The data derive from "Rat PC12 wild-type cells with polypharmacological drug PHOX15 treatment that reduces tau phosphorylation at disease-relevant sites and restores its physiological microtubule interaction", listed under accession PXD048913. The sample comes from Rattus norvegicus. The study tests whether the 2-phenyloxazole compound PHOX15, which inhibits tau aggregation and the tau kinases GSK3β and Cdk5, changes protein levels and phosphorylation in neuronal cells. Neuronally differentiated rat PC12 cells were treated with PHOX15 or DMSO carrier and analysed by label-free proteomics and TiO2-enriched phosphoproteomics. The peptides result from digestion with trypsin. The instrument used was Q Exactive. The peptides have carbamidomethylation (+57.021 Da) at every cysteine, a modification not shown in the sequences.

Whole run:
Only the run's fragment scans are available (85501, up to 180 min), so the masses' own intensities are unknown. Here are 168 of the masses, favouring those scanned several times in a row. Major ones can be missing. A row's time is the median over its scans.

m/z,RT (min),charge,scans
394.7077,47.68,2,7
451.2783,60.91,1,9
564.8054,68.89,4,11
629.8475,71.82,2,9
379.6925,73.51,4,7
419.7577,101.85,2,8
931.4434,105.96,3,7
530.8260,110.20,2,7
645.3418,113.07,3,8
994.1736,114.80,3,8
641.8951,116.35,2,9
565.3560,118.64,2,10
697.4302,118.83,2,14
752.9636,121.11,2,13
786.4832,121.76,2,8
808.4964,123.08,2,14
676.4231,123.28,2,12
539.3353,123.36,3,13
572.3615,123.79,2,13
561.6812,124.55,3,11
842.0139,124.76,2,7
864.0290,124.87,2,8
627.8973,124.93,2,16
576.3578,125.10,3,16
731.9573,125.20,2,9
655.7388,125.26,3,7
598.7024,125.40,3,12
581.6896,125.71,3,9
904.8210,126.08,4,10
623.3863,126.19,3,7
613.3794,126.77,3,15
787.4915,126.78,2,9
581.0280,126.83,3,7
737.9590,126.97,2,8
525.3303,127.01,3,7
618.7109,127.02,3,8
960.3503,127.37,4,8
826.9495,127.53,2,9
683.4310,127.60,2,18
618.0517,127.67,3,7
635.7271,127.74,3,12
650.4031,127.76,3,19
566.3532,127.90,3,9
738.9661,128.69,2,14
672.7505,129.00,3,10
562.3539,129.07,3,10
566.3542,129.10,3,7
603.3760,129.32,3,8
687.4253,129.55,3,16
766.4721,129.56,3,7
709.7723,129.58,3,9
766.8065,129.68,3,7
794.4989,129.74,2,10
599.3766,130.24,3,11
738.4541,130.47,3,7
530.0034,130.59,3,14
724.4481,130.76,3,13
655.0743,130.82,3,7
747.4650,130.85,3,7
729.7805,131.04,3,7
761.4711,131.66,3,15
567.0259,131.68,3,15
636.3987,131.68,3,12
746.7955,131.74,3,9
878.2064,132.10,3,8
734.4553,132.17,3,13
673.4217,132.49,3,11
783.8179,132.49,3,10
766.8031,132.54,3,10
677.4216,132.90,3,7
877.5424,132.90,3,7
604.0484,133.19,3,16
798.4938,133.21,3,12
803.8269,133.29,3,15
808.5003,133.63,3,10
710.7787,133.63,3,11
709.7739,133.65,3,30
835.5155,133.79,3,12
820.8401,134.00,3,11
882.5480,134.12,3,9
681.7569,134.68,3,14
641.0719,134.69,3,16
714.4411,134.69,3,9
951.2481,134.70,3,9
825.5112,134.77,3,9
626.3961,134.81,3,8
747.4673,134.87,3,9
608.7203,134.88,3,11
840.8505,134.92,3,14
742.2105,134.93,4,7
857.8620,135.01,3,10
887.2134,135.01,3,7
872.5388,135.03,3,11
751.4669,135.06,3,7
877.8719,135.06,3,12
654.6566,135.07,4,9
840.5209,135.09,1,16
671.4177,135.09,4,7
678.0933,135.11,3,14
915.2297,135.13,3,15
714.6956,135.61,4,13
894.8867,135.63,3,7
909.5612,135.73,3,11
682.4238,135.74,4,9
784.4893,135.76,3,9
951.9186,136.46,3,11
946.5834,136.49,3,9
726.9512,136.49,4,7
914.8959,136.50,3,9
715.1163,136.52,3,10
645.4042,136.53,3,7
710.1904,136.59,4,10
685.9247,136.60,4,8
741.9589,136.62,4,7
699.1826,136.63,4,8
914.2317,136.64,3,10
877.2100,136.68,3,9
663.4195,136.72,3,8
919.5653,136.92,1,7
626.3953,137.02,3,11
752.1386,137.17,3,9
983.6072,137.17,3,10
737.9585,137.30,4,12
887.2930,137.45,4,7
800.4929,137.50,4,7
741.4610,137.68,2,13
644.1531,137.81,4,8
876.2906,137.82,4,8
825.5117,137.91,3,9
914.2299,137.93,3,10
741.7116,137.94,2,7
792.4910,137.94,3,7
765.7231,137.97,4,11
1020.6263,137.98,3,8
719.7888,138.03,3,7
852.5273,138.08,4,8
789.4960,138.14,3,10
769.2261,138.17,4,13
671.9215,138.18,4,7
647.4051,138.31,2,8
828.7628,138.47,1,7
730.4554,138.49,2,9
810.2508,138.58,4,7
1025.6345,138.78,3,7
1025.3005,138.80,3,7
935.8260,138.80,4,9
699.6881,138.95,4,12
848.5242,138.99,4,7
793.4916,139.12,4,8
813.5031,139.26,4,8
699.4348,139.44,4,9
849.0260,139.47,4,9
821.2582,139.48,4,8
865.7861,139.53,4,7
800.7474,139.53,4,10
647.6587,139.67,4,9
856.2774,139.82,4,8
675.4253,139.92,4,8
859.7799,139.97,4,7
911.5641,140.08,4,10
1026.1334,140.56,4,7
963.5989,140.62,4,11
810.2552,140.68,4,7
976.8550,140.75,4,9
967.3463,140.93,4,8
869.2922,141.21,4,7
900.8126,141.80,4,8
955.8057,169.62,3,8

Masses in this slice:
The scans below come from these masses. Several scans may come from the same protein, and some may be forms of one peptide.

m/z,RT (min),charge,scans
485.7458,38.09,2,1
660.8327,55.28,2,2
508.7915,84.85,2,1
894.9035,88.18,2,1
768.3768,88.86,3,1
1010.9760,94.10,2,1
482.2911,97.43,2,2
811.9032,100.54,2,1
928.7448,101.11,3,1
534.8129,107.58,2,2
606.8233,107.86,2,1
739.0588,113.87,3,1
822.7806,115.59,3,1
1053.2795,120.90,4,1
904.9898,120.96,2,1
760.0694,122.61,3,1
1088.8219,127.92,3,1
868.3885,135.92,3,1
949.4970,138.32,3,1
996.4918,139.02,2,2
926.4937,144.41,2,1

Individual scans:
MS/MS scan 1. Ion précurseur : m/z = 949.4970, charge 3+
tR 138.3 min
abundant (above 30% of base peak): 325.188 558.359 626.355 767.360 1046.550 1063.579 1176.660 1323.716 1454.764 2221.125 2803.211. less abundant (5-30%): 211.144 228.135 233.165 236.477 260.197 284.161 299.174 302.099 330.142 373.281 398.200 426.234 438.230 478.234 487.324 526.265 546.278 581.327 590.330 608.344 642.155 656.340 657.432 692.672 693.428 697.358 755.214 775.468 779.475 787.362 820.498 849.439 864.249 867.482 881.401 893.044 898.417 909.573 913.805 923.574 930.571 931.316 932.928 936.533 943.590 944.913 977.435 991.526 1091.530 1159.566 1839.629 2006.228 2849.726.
ID: ISTPLNPGSPVSNQMFIQDYVANLLK [strong, 90%]
From: Exportin-1 (Xpo1, Q80U96)
Annotation: 260.197 is y2 | 373.281 is y3 | 487.324 is y4 | 558.359 is y5 | 657.432 is y6 | 820.498 is y7 | 1176.660 is y10 | 1323.716 is y11 | 1454.764 is y12 | 2221.125 is y20 | 626.355 is b6 | 1063.579 is b11 | 1159.566 is y21-NH3^2 | 284.161 is b3-H2O | 608.344 is b6-H2O | 849.439 is b9-H2O | 1046.550 is b11-NH3 | 211.144 is int(PL) | 228.135 is int(LN) | 299.174 is int(ANL) | 325.188 is int(PLN) | 330.142 is int(SNQ) | 426.234 is int(TPLN) | 526.265 is int(PVSNQ)

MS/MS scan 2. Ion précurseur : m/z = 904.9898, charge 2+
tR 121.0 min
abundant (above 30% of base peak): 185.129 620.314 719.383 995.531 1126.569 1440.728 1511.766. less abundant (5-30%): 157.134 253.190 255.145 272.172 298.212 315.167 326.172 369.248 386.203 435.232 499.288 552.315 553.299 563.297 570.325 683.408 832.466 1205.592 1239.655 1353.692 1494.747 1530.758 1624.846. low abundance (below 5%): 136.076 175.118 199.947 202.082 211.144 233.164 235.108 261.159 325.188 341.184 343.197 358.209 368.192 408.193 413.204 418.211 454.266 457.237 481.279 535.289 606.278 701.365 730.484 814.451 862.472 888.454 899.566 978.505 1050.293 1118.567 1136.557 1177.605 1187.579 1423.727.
ID: AIIASNIMYIVGQYPR [very strong, 99%]
From: Exportin-1 (Xpo1, Q80U96)
Annotation: 175.118 is y1 | 272.172 is y2 | 435.232 is y3 | 563.297 is y4 | 620.314 is y5 | 719.383 is y6 | 832.466 is y7 | 995.531 is y8 | 1126.569 is y9 | 1239.655 is y10 | 1353.692 is y11 | 1440.728 is y12 | 1511.766 is y13 | 1624.846 is y14 | 185.129 is b2 | 298.212 is b3 | 369.248 is b4 | 570.325 is b6 | 683.408 is b7 | 814.451 is b8 | 255.145 is y2-NH3 | 418.211 is y3-NH3 | 978.505 is y8-NH3 | 1494.747 is y13-NH3 | 552.315 is b6-H2O | 553.299 is b6-NH3 | 157.134 is a2 | 202.082 is int(SN) | 315.167 is int(SNI) | 386.203 is int(IASN) | 408.193 is int(IMY) | 136.076 is Imm-Y
Probable co-eluting peptide: FLALMREEGASPLDFD [z=2] - 261.159 is b2 | 606.278 is y5 | 1118.567 is b10 | 1205.592 is b11 | 1530.758 is b14

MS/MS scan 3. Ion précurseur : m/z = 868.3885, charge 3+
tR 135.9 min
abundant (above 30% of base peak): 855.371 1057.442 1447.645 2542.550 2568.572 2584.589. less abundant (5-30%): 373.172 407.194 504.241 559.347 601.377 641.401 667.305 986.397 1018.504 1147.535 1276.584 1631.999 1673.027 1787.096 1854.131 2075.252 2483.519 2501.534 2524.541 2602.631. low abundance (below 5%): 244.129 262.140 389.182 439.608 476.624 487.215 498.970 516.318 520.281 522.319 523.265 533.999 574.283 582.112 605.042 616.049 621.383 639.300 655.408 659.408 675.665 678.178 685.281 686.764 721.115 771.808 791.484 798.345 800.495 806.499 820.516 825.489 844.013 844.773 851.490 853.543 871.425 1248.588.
ID: (carb)-VTYLVHDFEEGGGVAMGMYNQDK [strong, 85%]; other [very weak, 15%]
From: Isocitrate dehydrogenase [NADP] cytoplasmic (Idh1, P41562)
Annotation: 262.140 is y2 | 504.241 is y4 | 667.305 is y5 | 798.345 is y6 | 855.371 is y7 | 986.397 is y8 | 1057.442 is y9 | 244.129 is b2 | 407.194 is b3 | 520.281 is b4 | 871.425 is b7 | 1018.504 is b8 | 1147.535 is b9 | 574.283 is b9^2 | 1276.584 is b10 | 1447.645 is b13 | 373.172 is y3-NH3 | 487.215 is y4-NH3 | 389.182 is b3-H2O | 1248.588 is a10

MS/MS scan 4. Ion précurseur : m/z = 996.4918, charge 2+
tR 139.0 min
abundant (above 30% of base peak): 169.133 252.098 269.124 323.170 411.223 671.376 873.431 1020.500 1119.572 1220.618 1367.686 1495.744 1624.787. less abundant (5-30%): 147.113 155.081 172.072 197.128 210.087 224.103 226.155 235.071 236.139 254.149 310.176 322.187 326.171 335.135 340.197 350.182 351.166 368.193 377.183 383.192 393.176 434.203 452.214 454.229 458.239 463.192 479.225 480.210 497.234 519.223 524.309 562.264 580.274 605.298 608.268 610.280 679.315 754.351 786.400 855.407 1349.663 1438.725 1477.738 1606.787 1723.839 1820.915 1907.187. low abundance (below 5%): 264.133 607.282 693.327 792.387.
ID: NGPVEGAFTVFSDFLTYK [very strong, 99%]
From: Cathepsin B (Ctsb, P00787)
Annotation: 147.113 is y1 | 310.176 is y2 | 411.223 is y3 | 524.309 is y4 | 671.376 is y5 | 786.400 is y6 | 873.431 is y7 | 1020.500 is y8 | 1119.572 is y9 | 1220.618 is y10 | 1367.686 is y11 | 1438.725 is y12 | 1495.744 is y13 | 1624.787 is y14 | 1820.915 is y16 | 172.072 is b2 | 269.124 is b3 | 368.193 is b4 | 497.234 is b5 | 1349.663 is y11-H2O | 1477.738 is y13-H2O | 1606.787 is y14-H2O | 252.098 is b3-NH3 | 350.182 is b4-H2O | 351.166 is b4-NH3 | 479.225 is b5-H2O | 480.210 is b5-NH3 | 607.282 is b7-H2O | 608.268 is b7-NH3 | 754.351 is b8-H2O | 855.407 is b9-H2O | 340.197 is a4 | 155.081 is int(GP) | 169.133 is int(PV-CO) | 197.128 is int(PV) | 254.149 is int(GPV) | 326.171 is int(PVE) | 377.183 is int(GAFT) | 383.192 is int(GPVE) | 454.229 is int(PVEGA)

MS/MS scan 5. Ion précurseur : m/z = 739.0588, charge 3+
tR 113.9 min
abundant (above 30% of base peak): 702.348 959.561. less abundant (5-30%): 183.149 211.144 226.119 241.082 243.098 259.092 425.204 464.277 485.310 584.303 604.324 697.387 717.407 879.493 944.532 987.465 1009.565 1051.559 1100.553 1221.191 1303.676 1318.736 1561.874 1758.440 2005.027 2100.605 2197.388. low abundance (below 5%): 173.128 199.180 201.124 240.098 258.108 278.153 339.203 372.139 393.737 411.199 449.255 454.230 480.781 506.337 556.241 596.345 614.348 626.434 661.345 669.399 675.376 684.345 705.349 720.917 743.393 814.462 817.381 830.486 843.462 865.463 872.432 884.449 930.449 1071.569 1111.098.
ID: LPPIQQHILNMLDPPTEMK [strong, 90%]
From: X-ray repair cross complementing 5 (Xrcc5, A0ABK0LB79)
Annotation: 278.153 is y2 | 702.348 is y6 | 817.381 is y7 | 930.449 is y8 | 2005.027 is y17 | 1051.559 is y18^2 | 211.144 is b2 | 814.462 is b7 | 464.277 is b8^2 | 684.345 is y6-H2O | 183.149 is a2 | 339.203 is int(PIQ) | 425.204 is int(PPTE) | 556.241 is int(PPTEM) | 604.324 is int(PIQQH) | 717.407 is int(PIQQHI)

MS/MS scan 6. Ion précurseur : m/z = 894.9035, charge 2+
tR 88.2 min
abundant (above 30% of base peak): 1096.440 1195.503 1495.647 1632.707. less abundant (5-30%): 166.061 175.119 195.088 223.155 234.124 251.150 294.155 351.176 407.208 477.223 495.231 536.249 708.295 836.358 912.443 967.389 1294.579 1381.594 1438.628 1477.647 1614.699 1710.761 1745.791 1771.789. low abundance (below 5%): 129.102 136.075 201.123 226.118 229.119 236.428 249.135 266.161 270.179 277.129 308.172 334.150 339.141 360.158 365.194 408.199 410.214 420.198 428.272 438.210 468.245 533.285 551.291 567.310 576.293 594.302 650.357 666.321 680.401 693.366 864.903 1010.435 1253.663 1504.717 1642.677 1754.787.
ID: (carb)-IHGGSVVEMQGDEMTR [strong, 85%]; other [very weak, 15%]
From: Isocitrate dehydrogenase [NADP] cytoplasmic (Idh1, P41562)
Annotation: 175.119 is y1 | 407.208 is y3 | 536.249 is y4 | 708.295 is y6 | 836.358 is y7 | 967.389 is y8 | 1096.440 is y9 | 1195.503 is y10 | 1294.579 is y11 | 1381.594 is y12 | 1438.628 is y13 | 1495.647 is y14 | 1632.707 is y15 | 294.155 is b2 | 351.176 is b3 | 408.199 is b4 | 495.231 is b5 | 594.302 is b6 | 693.366 is b7 | 477.223 is b9^2 | 1614.699 is b15 | 1477.647 is y14-H2O | 576.293 is b6-H2O | 129.102 is a1 | 266.161 is a2 | 195.088 is int(HG) | 201.123 is int(VE-CO) | 229.119 is int(VE) | 339.141 is int(HGGS) | 360.158 is int(VEM)

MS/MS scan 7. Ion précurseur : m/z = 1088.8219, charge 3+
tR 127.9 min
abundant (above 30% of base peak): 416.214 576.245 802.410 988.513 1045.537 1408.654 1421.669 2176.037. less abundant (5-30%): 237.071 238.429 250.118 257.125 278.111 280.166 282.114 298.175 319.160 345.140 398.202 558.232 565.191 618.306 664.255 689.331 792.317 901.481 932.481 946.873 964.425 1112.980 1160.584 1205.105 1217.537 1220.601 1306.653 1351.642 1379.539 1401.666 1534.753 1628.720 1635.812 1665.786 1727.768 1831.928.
ID: NYDGDVQSDSVAQGYGSLGMMTSVLICPDGK [very strong, 99%]
From: Isocitrate dehydrogenase [NADP] cytoplasmic (Idh1, P41562)
Annotation: 319.160 is y3 | 416.214 is y4 | 576.245 is y5 | 689.331 is y6 | 802.410 is y7 | 901.481 is y8 | 988.513 is y9 | 1220.601 is y11 | 1351.642 is y12 | 1408.654 is y13 | 1665.786 is y16 | 278.111 is b2 | 565.191 is b5 | 664.255 is b6 | 792.317 is b7 | 398.202 is y4-H2O | 558.232 is y5-H2O | 250.118 is a2 | 257.125 is int(AQG)

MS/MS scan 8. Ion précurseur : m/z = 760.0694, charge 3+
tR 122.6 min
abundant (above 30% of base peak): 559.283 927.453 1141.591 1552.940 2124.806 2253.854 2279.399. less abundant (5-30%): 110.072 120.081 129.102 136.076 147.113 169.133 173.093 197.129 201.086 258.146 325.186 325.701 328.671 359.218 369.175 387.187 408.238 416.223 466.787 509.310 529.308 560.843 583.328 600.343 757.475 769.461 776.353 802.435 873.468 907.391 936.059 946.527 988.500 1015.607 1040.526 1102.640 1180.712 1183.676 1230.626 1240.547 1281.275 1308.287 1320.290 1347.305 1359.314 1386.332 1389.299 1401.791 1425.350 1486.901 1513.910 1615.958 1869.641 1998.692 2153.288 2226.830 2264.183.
ID: EAVPVPVQEVEIDATTALSGPR [strong, 90%]
From: NudC domain containing 3 (Nudcd3, A0A8I6A4I4)
Annotation: 416.223 is y4 | 529.308 is y5 | 600.343 is y6 | 802.435 is y8 | 873.468 is y9 | 988.500 is y10 | 1230.626 is y12 | 201.086 is b2 | 173.093 is a2
Probable co-eluting peptide: SRVTDPVGDIVSFMHSFEEK [z=3] - 147.113 is y1 | 559.283 is b5 | 776.353 is y6 | 907.391 is y7 | 927.453 is b9 | 1040.526 is b10

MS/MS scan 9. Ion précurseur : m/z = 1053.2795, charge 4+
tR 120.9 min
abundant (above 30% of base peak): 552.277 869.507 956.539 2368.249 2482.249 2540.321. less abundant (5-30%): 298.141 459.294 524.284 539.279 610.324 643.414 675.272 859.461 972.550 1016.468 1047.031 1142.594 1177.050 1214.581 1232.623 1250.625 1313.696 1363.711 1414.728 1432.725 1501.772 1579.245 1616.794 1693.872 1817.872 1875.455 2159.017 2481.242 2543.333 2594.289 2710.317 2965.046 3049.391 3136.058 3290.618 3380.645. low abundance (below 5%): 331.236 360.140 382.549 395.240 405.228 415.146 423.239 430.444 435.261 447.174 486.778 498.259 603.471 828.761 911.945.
ID: LTAHEPPLLYDLSKDPGENYNLLDSTEEVSPEALQALK [strong, 90%]
From: Arylsulfatase A (Arsa, F7FF93)
Annotation: 331.236 is y3 | 459.294 is y4 | 643.414 is y6 | 869.507 is y8 | 435.261 is y8^2 | 956.539 is y9 | 1313.696 is y12 | 1414.728 is y13 | 1501.772 is y14 | 1616.794 is y15 | 423.239 is b4 | 552.277 is b5 | 859.461 is b8 | 972.550 is b9 | 486.778 is b9^2 | 1250.625 is b11 | 1363.711 is b12 | 1693.872 is b15 | 2481.242 is b22 | 2594.289 is b23 | 405.228 is b4-H2O | 1232.623 is b11-H2O | 1432.725 is b13-H2O | 395.240 is a4 | 524.284 is a5 | 298.141 is int(PEA) | 360.140 is int(TEE) | 447.174 is int(STEE) | 539.279 is int(PEALQ) | 675.272 is int(PGENYN) | 2482.249 is b22 isotope

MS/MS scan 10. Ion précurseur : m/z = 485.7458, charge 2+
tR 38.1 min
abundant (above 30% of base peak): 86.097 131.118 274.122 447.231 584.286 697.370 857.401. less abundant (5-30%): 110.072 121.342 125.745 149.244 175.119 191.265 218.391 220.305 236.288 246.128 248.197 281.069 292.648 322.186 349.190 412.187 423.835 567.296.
ID: ICIHTNGR [very strong, 99%]
From: Cathepsin B (Ctsb, P00787)
Annotation: 175.119 is y1 | 447.231 is y4 | 584.286 is y5 | 292.648 is y5^2 | 697.370 is y6 | 349.190 is y6^2 | 857.401 is y7 | 274.122 is b2 | 246.128 is a2 | 86.097 is Imm-L/I | 110.072 is Imm-H

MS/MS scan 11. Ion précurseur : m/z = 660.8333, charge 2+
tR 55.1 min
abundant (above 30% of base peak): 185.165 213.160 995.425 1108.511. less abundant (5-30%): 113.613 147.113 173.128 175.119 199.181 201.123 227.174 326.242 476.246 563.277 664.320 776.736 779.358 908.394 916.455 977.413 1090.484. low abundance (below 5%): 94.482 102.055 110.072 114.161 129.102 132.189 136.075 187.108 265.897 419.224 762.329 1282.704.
ID: VLLSEDTSGGNTK [very strong, 99%]
From: Isoform 1 of Natural resistance-associated macrophage protein 2 (Slc11a2, O54902-2)
Annotation: 147.113 is y1 | 419.224 is y4 | 476.246 is y5 | 563.277 is y6 | 664.320 is y7 | 779.358 is y8 | 908.394 is y9 | 995.425 is y10 | 1108.511 is y11 | 213.160 is b2 | 326.242 is b3 | 129.102 is y1-H2O | 762.329 is y8-NH3 | 977.413 is y10-H2O | 185.165 is a2 | 173.128 is int(LS-CO) | 199.181 is int(LL-CO) | 201.123 is int(LS) | 227.174 is int(LL) | 102.055 is Imm-E

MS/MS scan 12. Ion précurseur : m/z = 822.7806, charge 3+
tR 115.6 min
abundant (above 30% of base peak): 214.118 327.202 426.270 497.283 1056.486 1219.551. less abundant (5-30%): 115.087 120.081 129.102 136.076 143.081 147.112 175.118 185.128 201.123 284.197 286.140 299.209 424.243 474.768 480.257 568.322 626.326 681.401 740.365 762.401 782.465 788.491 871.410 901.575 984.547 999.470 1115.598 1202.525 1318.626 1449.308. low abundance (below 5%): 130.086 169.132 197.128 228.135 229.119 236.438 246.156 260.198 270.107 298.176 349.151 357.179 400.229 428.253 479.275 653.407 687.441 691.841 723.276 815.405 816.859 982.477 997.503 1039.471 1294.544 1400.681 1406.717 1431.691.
ID: RGPTGVITTTMTDSFLTSQVLLK [strong, 90%]
From: NADPH:adrenodoxin oxidoreductase, mitochondrial (Fdxr, P56522)
Annotation: 147.112 is y1 | 260.198 is y2 | 687.441 is y6 | 788.491 is y7 | 901.575 is y8 | 568.322 is b6 | 681.401 is b7 | 782.465 is b8 | 984.547 is b10 | 1115.598 is b11 | 129.102 is y1-H2O | 130.086 is y1-NH3 | 1400.681 is b14-H2O | 653.407 is a7 | 120.081 is Imm-F

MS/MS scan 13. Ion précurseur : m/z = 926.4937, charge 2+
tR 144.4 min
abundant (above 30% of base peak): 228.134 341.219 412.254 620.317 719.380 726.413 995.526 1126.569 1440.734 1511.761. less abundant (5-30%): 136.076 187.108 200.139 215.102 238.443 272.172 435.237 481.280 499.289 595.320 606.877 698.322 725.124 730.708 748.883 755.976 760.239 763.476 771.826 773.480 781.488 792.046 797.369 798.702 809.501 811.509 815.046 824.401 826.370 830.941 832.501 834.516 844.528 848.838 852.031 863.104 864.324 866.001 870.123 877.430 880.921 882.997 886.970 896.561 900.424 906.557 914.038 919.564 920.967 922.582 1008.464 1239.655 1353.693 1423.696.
Relative to scan 2, this peptide measures about 43.01 Da heavier. The peaks in common include that scan's y5, y6, y8, y9, y10, y11, y12 and y13. Shifted by that mass: scan 2's b2 to 228.134, b3 to 341.219, b4 to 412.254, b7 to 726.413.
ID: (carb)-AIIASNIMYIVGQYPR [strong, 90%]
From: Exportin-1 (Xpo1, Q80U96)
Annotation: 272.172 is y2 | 435.237 is y3 | 620.317 is y5 | 719.380 is y6 | 995.526 is y8 | 1126.569 is y9 | 1239.655 is y10 | 1353.693 is y11 | 1440.734 is y12 | 1511.761 is y13 | 228.134 is b2 | 341.219 is b3 | 412.254 is b4 | 499.289 is b5 | 726.413 is b7 | 1423.696 is y12-NH3 | 481.280 is b5-H2O | 595.320 is b6-H2O | 200.139 is a2 | 136.076 is Imm-Y

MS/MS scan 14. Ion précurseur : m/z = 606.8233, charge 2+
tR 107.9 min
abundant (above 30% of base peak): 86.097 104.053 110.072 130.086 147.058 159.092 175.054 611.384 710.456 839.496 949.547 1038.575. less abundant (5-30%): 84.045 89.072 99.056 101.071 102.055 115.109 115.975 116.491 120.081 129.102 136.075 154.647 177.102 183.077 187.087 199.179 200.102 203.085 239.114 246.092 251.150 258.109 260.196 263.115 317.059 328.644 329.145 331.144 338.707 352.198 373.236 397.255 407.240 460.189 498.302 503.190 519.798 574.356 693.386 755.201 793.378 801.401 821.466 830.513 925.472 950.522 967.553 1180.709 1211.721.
ID: (carb)-MAQEVLTHLK [strong, 90%]
From: Exportin-1 (Xpo1, Q80U96)
Annotation: 260.196 is y2 | 397.255 is y3 | 498.302 is y4 | 611.384 is y5 | 710.456 is y6 | 839.496 is y7 | 967.553 is y8 | 519.798 is y9^2 | 175.054 is b1 | 246.092 is b2 | 503.190 is b4 | 129.102 is y1-H2O | 130.086 is y1-NH3 | 949.547 is y8-H2O | 950.522 is y8-NH3 | 147.058 is a1 | 200.102 is int(AQ) | 239.114 is int(TH) | 251.150 is int(HL) | 258.109 is int(QE) | 329.145 is int(AQE) | 352.198 is int(LTH) | 84.045 is Imm-E-H2O | 86.097 is Imm-L/I | 101.071 is Imm-Q | 102.055 is Imm-E | 104.053 is Imm-M | 110.072 is Imm-H

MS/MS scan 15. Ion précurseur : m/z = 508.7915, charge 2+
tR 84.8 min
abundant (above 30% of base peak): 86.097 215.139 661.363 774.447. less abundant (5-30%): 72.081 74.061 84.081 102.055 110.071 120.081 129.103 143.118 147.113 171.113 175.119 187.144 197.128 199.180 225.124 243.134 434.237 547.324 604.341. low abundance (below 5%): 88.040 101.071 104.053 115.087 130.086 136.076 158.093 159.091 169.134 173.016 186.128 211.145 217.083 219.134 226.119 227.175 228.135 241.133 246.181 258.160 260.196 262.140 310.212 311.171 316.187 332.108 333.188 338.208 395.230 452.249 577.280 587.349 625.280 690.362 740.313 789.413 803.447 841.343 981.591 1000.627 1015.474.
ID: EILGGLTGTR [very strong, 99%]
From: Far upstream element binding protein 3 (Fubp3, G3V829)
Annotation: 175.119 is y1 | 333.188 is y3 | 434.237 is y4 | 547.324 is y5 | 604.341 is y6 | 661.363 is y7 | 774.447 is y8 | 243.134 is b2 | 158.093 is y1-NH3 | 225.124 is b2-H2O | 338.208 is b3-H2O | 395.230 is b4-H2O | 452.249 is b5-H2O | 102.055 is a1 | 215.139 is a2 | 143.118 is int(LG-CO) | 171.113 is int(LG) | 199.180 is int(IL-CO) | 227.175 is int(IL) | 228.135 is int(LGG) | 74.061 is Imm-T | 86.097 is Imm-L/I

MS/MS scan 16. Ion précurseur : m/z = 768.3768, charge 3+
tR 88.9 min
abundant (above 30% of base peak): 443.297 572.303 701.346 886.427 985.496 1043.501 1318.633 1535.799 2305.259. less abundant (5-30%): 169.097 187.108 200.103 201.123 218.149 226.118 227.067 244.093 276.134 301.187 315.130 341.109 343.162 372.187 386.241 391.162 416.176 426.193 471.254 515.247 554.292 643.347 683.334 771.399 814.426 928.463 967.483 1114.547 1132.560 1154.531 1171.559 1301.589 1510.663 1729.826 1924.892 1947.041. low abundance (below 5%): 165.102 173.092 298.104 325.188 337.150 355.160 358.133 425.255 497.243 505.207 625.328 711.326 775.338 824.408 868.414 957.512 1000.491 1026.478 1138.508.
ID: KDQVTAQDVFQDNIEEGPAAK [very strong, 99%]
From: X-ray repair cross complementing 5 (Xrcc5, A0ABK0LB79)
Annotation: 218.149 is y2 | 386.241 is y4 | 701.346 is y7 | 814.426 is y8 | 928.463 is y9 | 1043.501 is y10 | 1171.559 is y11 | 1318.633 is y12 | 372.187 is b3 | 471.254 is b4 | 572.303 is b5 | 643.347 is b6 | 771.399 is b7 | 886.427 is b8 | 985.496 is b9 | 1132.560 is b10 | 201.123 is y2-NH3 | 683.334 is y7-H2O | 1026.478 is y10-NH3 | 1154.531 is y11-NH3 | 1301.589 is y12-NH3 | 226.118 is b2-H2O | 355.160 is b3-NH3 | 554.292 is b5-H2O | 625.328 is b6-H2O | 868.414 is b8-H2O | 967.483 is b9-H2O | 1114.547 is b10-H2O | 169.097 is int(PA) | 173.092 is int(TA) | 200.103 is int(AQ) | 244.093 is int(DQ) | 276.134 is int(FQ) | 315.130 is int(AQD) | 343.162 is int(DQV) | 358.133 is int(QDN) | 391.162 is int(FQD) | 416.176 is int(TAQD) | 505.207 is int(FQDN)

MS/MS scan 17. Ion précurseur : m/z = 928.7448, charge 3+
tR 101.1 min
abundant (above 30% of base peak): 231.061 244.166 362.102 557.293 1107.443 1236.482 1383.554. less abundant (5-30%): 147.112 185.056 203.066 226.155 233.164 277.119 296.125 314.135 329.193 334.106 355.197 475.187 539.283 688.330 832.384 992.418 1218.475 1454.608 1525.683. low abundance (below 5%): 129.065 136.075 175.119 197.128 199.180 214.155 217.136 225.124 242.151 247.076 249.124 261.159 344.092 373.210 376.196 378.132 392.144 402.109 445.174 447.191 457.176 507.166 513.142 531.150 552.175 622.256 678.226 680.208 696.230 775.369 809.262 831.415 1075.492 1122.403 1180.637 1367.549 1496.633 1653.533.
ID: QLDQCEMILQASEYEDMENKPGR [strong, 90%]
From: 5'-deoxynucleotidase HDDC2 (Hddc2, A0ABK0L4Q4)
Annotation: 175.119 is y1 | 329.193 is y3 | 831.415 is y7 | 1075.492 is y9 | 1454.608 is y12 | 1525.683 is y13 | 242.151 is b2 | 225.124 is b2-NH3 | 214.155 is a2 | 136.075 is Imm-Y
Probable co-eluting peptide: DDMIFEDCGSMPSEPK [z=2] - 147.112 is y1 | 231.061 is b2 | 244.166 is y2 | 362.102 is b3 | 373.210 is y3 | 475.187 is b4 | 557.293 is y5 | 622.256 is b5 | 688.330 is y6 | 775.369 is y7 | 832.384 is y8 | 992.418 is y9 | 1107.443 is y10 | 1236.482 is y11 | 1383.554 is y12 | 1496.633 is y13

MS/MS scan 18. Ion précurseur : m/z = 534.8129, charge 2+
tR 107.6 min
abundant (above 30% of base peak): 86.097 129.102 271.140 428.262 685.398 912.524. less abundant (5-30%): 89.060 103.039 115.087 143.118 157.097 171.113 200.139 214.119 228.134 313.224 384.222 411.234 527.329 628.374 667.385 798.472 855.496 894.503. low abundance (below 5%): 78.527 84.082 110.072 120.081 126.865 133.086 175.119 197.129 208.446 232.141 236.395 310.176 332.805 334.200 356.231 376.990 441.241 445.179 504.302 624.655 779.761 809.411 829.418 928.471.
ID: VNGIQLTAPR [strong, 85%]; other [very weak, 15%]
From: Embryonal Fyn-associated substrate (Efs, B1WBZ1)
Annotation: 175.119 is y1 | 685.398 is y6 | 798.472 is y7 | 855.496 is y8 | 428.262 is y8^2 | 214.119 is b2 | 271.140 is b3 | 384.222 is b4 | 894.503 is b9 | 667.385 is y6-H2O | 334.200 is y6-H2O^2 | 356.231 is a4 | 143.118 is int(GI-CO) | 171.113 is int(GI) | 86.097 is Imm-L/I

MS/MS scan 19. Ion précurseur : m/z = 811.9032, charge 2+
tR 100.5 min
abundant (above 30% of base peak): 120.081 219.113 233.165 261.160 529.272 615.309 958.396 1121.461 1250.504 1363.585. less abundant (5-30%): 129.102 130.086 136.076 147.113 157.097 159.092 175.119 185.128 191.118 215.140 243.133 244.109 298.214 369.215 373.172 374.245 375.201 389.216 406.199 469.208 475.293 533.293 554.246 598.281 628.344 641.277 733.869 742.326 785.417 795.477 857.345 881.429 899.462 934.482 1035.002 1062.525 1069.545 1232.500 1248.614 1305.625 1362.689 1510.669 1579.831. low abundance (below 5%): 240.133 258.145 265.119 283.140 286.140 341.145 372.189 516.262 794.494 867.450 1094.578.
ID: AFVGWYNGLPENQK [very strong, 99%]
From: NADPH:adrenodoxin oxidoreductase, mitochondrial (Fdxr, P56522)
Annotation: 147.113 is y1 | 389.216 is y3 | 615.309 is y5 | 785.417 is y7 | 899.462 is y8 | 1062.525 is y9 | 1248.614 is y10 | 1305.625 is y11 | 219.113 is b2 | 375.201 is b4 | 129.102 is y1-H2O | 130.086 is y1-NH3 | 258.145 is y2-NH3 | 372.189 is y3-NH3 | 598.281 is y5-NH3 | 191.118 is a2 | 341.145 is int(PEN) | 469.208 is int(PENQ) | 120.081 is Imm-F | 136.076 is Imm-Y | 159.092 is Imm-W
Probable co-eluting peptide: LFLEYTDTSYEDK [z=2] - 261.160 is b2 | 374.245 is b3 | 554.246 is y4 | 641.277 is y5 | 742.326 is y6 | 958.396 is y8 | 1121.461 is y9 | 1250.504 is y10 | 1363.585 is y11 | 1510.669 is y12

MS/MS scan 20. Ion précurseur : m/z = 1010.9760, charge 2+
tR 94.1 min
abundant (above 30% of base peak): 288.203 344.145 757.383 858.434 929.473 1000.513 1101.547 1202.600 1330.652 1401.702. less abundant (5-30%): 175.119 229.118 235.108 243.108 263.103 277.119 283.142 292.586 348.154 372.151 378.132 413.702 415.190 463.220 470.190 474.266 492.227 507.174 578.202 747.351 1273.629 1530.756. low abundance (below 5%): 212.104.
ID: LDDFEAGATTAATPGEADLR [very strong, 99%]
From: FAS-associated death domain protein (Fadd, Q8R2E7)
Annotation: 175.119 is y1 | 288.203 is y2 | 474.266 is y4 | 757.383 is y7 | 858.434 is y8 | 929.473 is y9 | 1000.513 is y10 | 1101.547 is y11 | 1202.600 is y12 | 1273.629 is y13 | 1330.652 is y14 | 1401.702 is y15 | 1530.756 is y16 | 229.118 is b2 | 344.145 is b3 | 235.108 is int(DF-CO) | 263.103 is int(DF) | 277.119 is int(FE) | 348.154 is int(FEA) | 378.132 is int(DDF) | 470.190 is int(PGEAD) | 507.174 is int(DDFE)

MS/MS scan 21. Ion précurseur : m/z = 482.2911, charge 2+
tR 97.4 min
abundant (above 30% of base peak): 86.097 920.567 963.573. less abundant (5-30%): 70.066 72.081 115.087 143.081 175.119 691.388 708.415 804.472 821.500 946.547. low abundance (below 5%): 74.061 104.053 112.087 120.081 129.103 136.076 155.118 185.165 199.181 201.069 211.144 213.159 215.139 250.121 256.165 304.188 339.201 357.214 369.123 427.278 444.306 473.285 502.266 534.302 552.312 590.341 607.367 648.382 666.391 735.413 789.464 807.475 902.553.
ID: VEKYLRR [strong, 85%]; other [very weak, 15%]
From: Dysferlin (Dysf, A0A0G2K7B6)
Annotation: 175.119 is y1 | 444.306 is y3 | 607.367 is y4 | 304.188 is y4^2 | 357.214 is b3 | 789.464 is b6 | 427.278 is y3-NH3 | 590.341 is y4-NH3 | 339.201 is b3-H2O | 502.266 is b4-H2O | 473.285 is prec-H2O^2 | 963.573 is prec | 72.081 is Imm-V | 86.097 is Imm-L/I | 112.087 is Imm-R-NH3 | 136.076 is Imm-Y

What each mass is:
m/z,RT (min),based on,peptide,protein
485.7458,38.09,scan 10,ICIHTNGR,Ctsb
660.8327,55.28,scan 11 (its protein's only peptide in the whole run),VLLSEDTSGGNTK,Slc11a2 (rests on one peptide)
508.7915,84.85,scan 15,EILGGLTGTR,Fubp3
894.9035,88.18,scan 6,(carb)-IHGGSVVEMQGDEMTR,Idh1
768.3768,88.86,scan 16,KDQVTAQDVFQDNIEEGPAAK,Xrcc5
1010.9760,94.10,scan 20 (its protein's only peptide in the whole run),LDDFEAGATTAATPGEADLR,Fadd (rests on one peptide)
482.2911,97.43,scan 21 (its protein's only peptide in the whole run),VEKYLRR,Dysf (rests on one peptide)
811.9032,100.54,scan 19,AFVGWYNGLPENQK,Fdxr
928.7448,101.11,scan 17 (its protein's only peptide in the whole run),QLDQCEMILQASEYEDMENKPGR,Hddc2 (rests on one peptide)
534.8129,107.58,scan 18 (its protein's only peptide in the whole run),VNGIQLTAPR,Efs (rests on one peptide)
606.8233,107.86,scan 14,(carb)-MAQEVLTHLK,Xpo1
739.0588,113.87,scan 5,LPPIQQHILNMLDPPTEMK,Xrcc5
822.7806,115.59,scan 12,RGPTGVITTTMTDSFLTSQVLLK,Fdxr
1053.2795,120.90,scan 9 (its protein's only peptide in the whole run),LTAHEPPLLYDLSKDPGENYNLLDSTEEVSPEALQALK,Arsa (rests on one peptide)
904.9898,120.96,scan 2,AIIASNIMYIVGQYPR,Xpo1
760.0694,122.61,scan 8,EAVPVPVQEVEIDATTALSGPR,Nudcd3
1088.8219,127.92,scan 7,NYDGDVQSDSVAQGYGSLGMMTSVLICPDGK,Idh1
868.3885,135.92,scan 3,(carb)-VTYLVHDFEEGGGVAMGMYNQDK,Idh1
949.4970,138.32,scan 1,ISTPLNPGSPVSNQMFIQDYVANLLK,Xpo1
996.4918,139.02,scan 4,NGPVEGAFTVFSDFLTYK,Ctsb
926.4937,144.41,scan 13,(carb)-AIIASNIMYIVGQYPR,Xpo1

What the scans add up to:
- Scans 1, 2, 13 and 14: 3 peptides of Exportin-1 (Xpo1, Q80U96). These scans cover residues 45-54, 538-553 and 958-983 of its 1071 residues.
- Scans 3, 6 and 7: 3 peptides of Isocitrate dehydrogenase [NADP] cytoplasmic (Idh1, P41562). These scans cover residues 5-20, 165-187 and 271-301 of its 414 residues.
- Scans 4 and 10: 2 peptides of Cathepsin B (Ctsb, P00787). These scans cover residues 121-128 and 246-263 of its 339 residues.
- Scans 5 and 16: 2 peptides of X-ray repair cross complementing 5 (Xrcc5, A0ABK0LB79). These scans cover residues 649-667 and 690-710 of its 876 residues.
- Scans 12 and 19: 2 peptides of NADPH:adrenodoxin oxidoreductase, mitochondrial (Fdxr, P56522). These scans cover residues 159-172 and 404-426 of its 494 residues.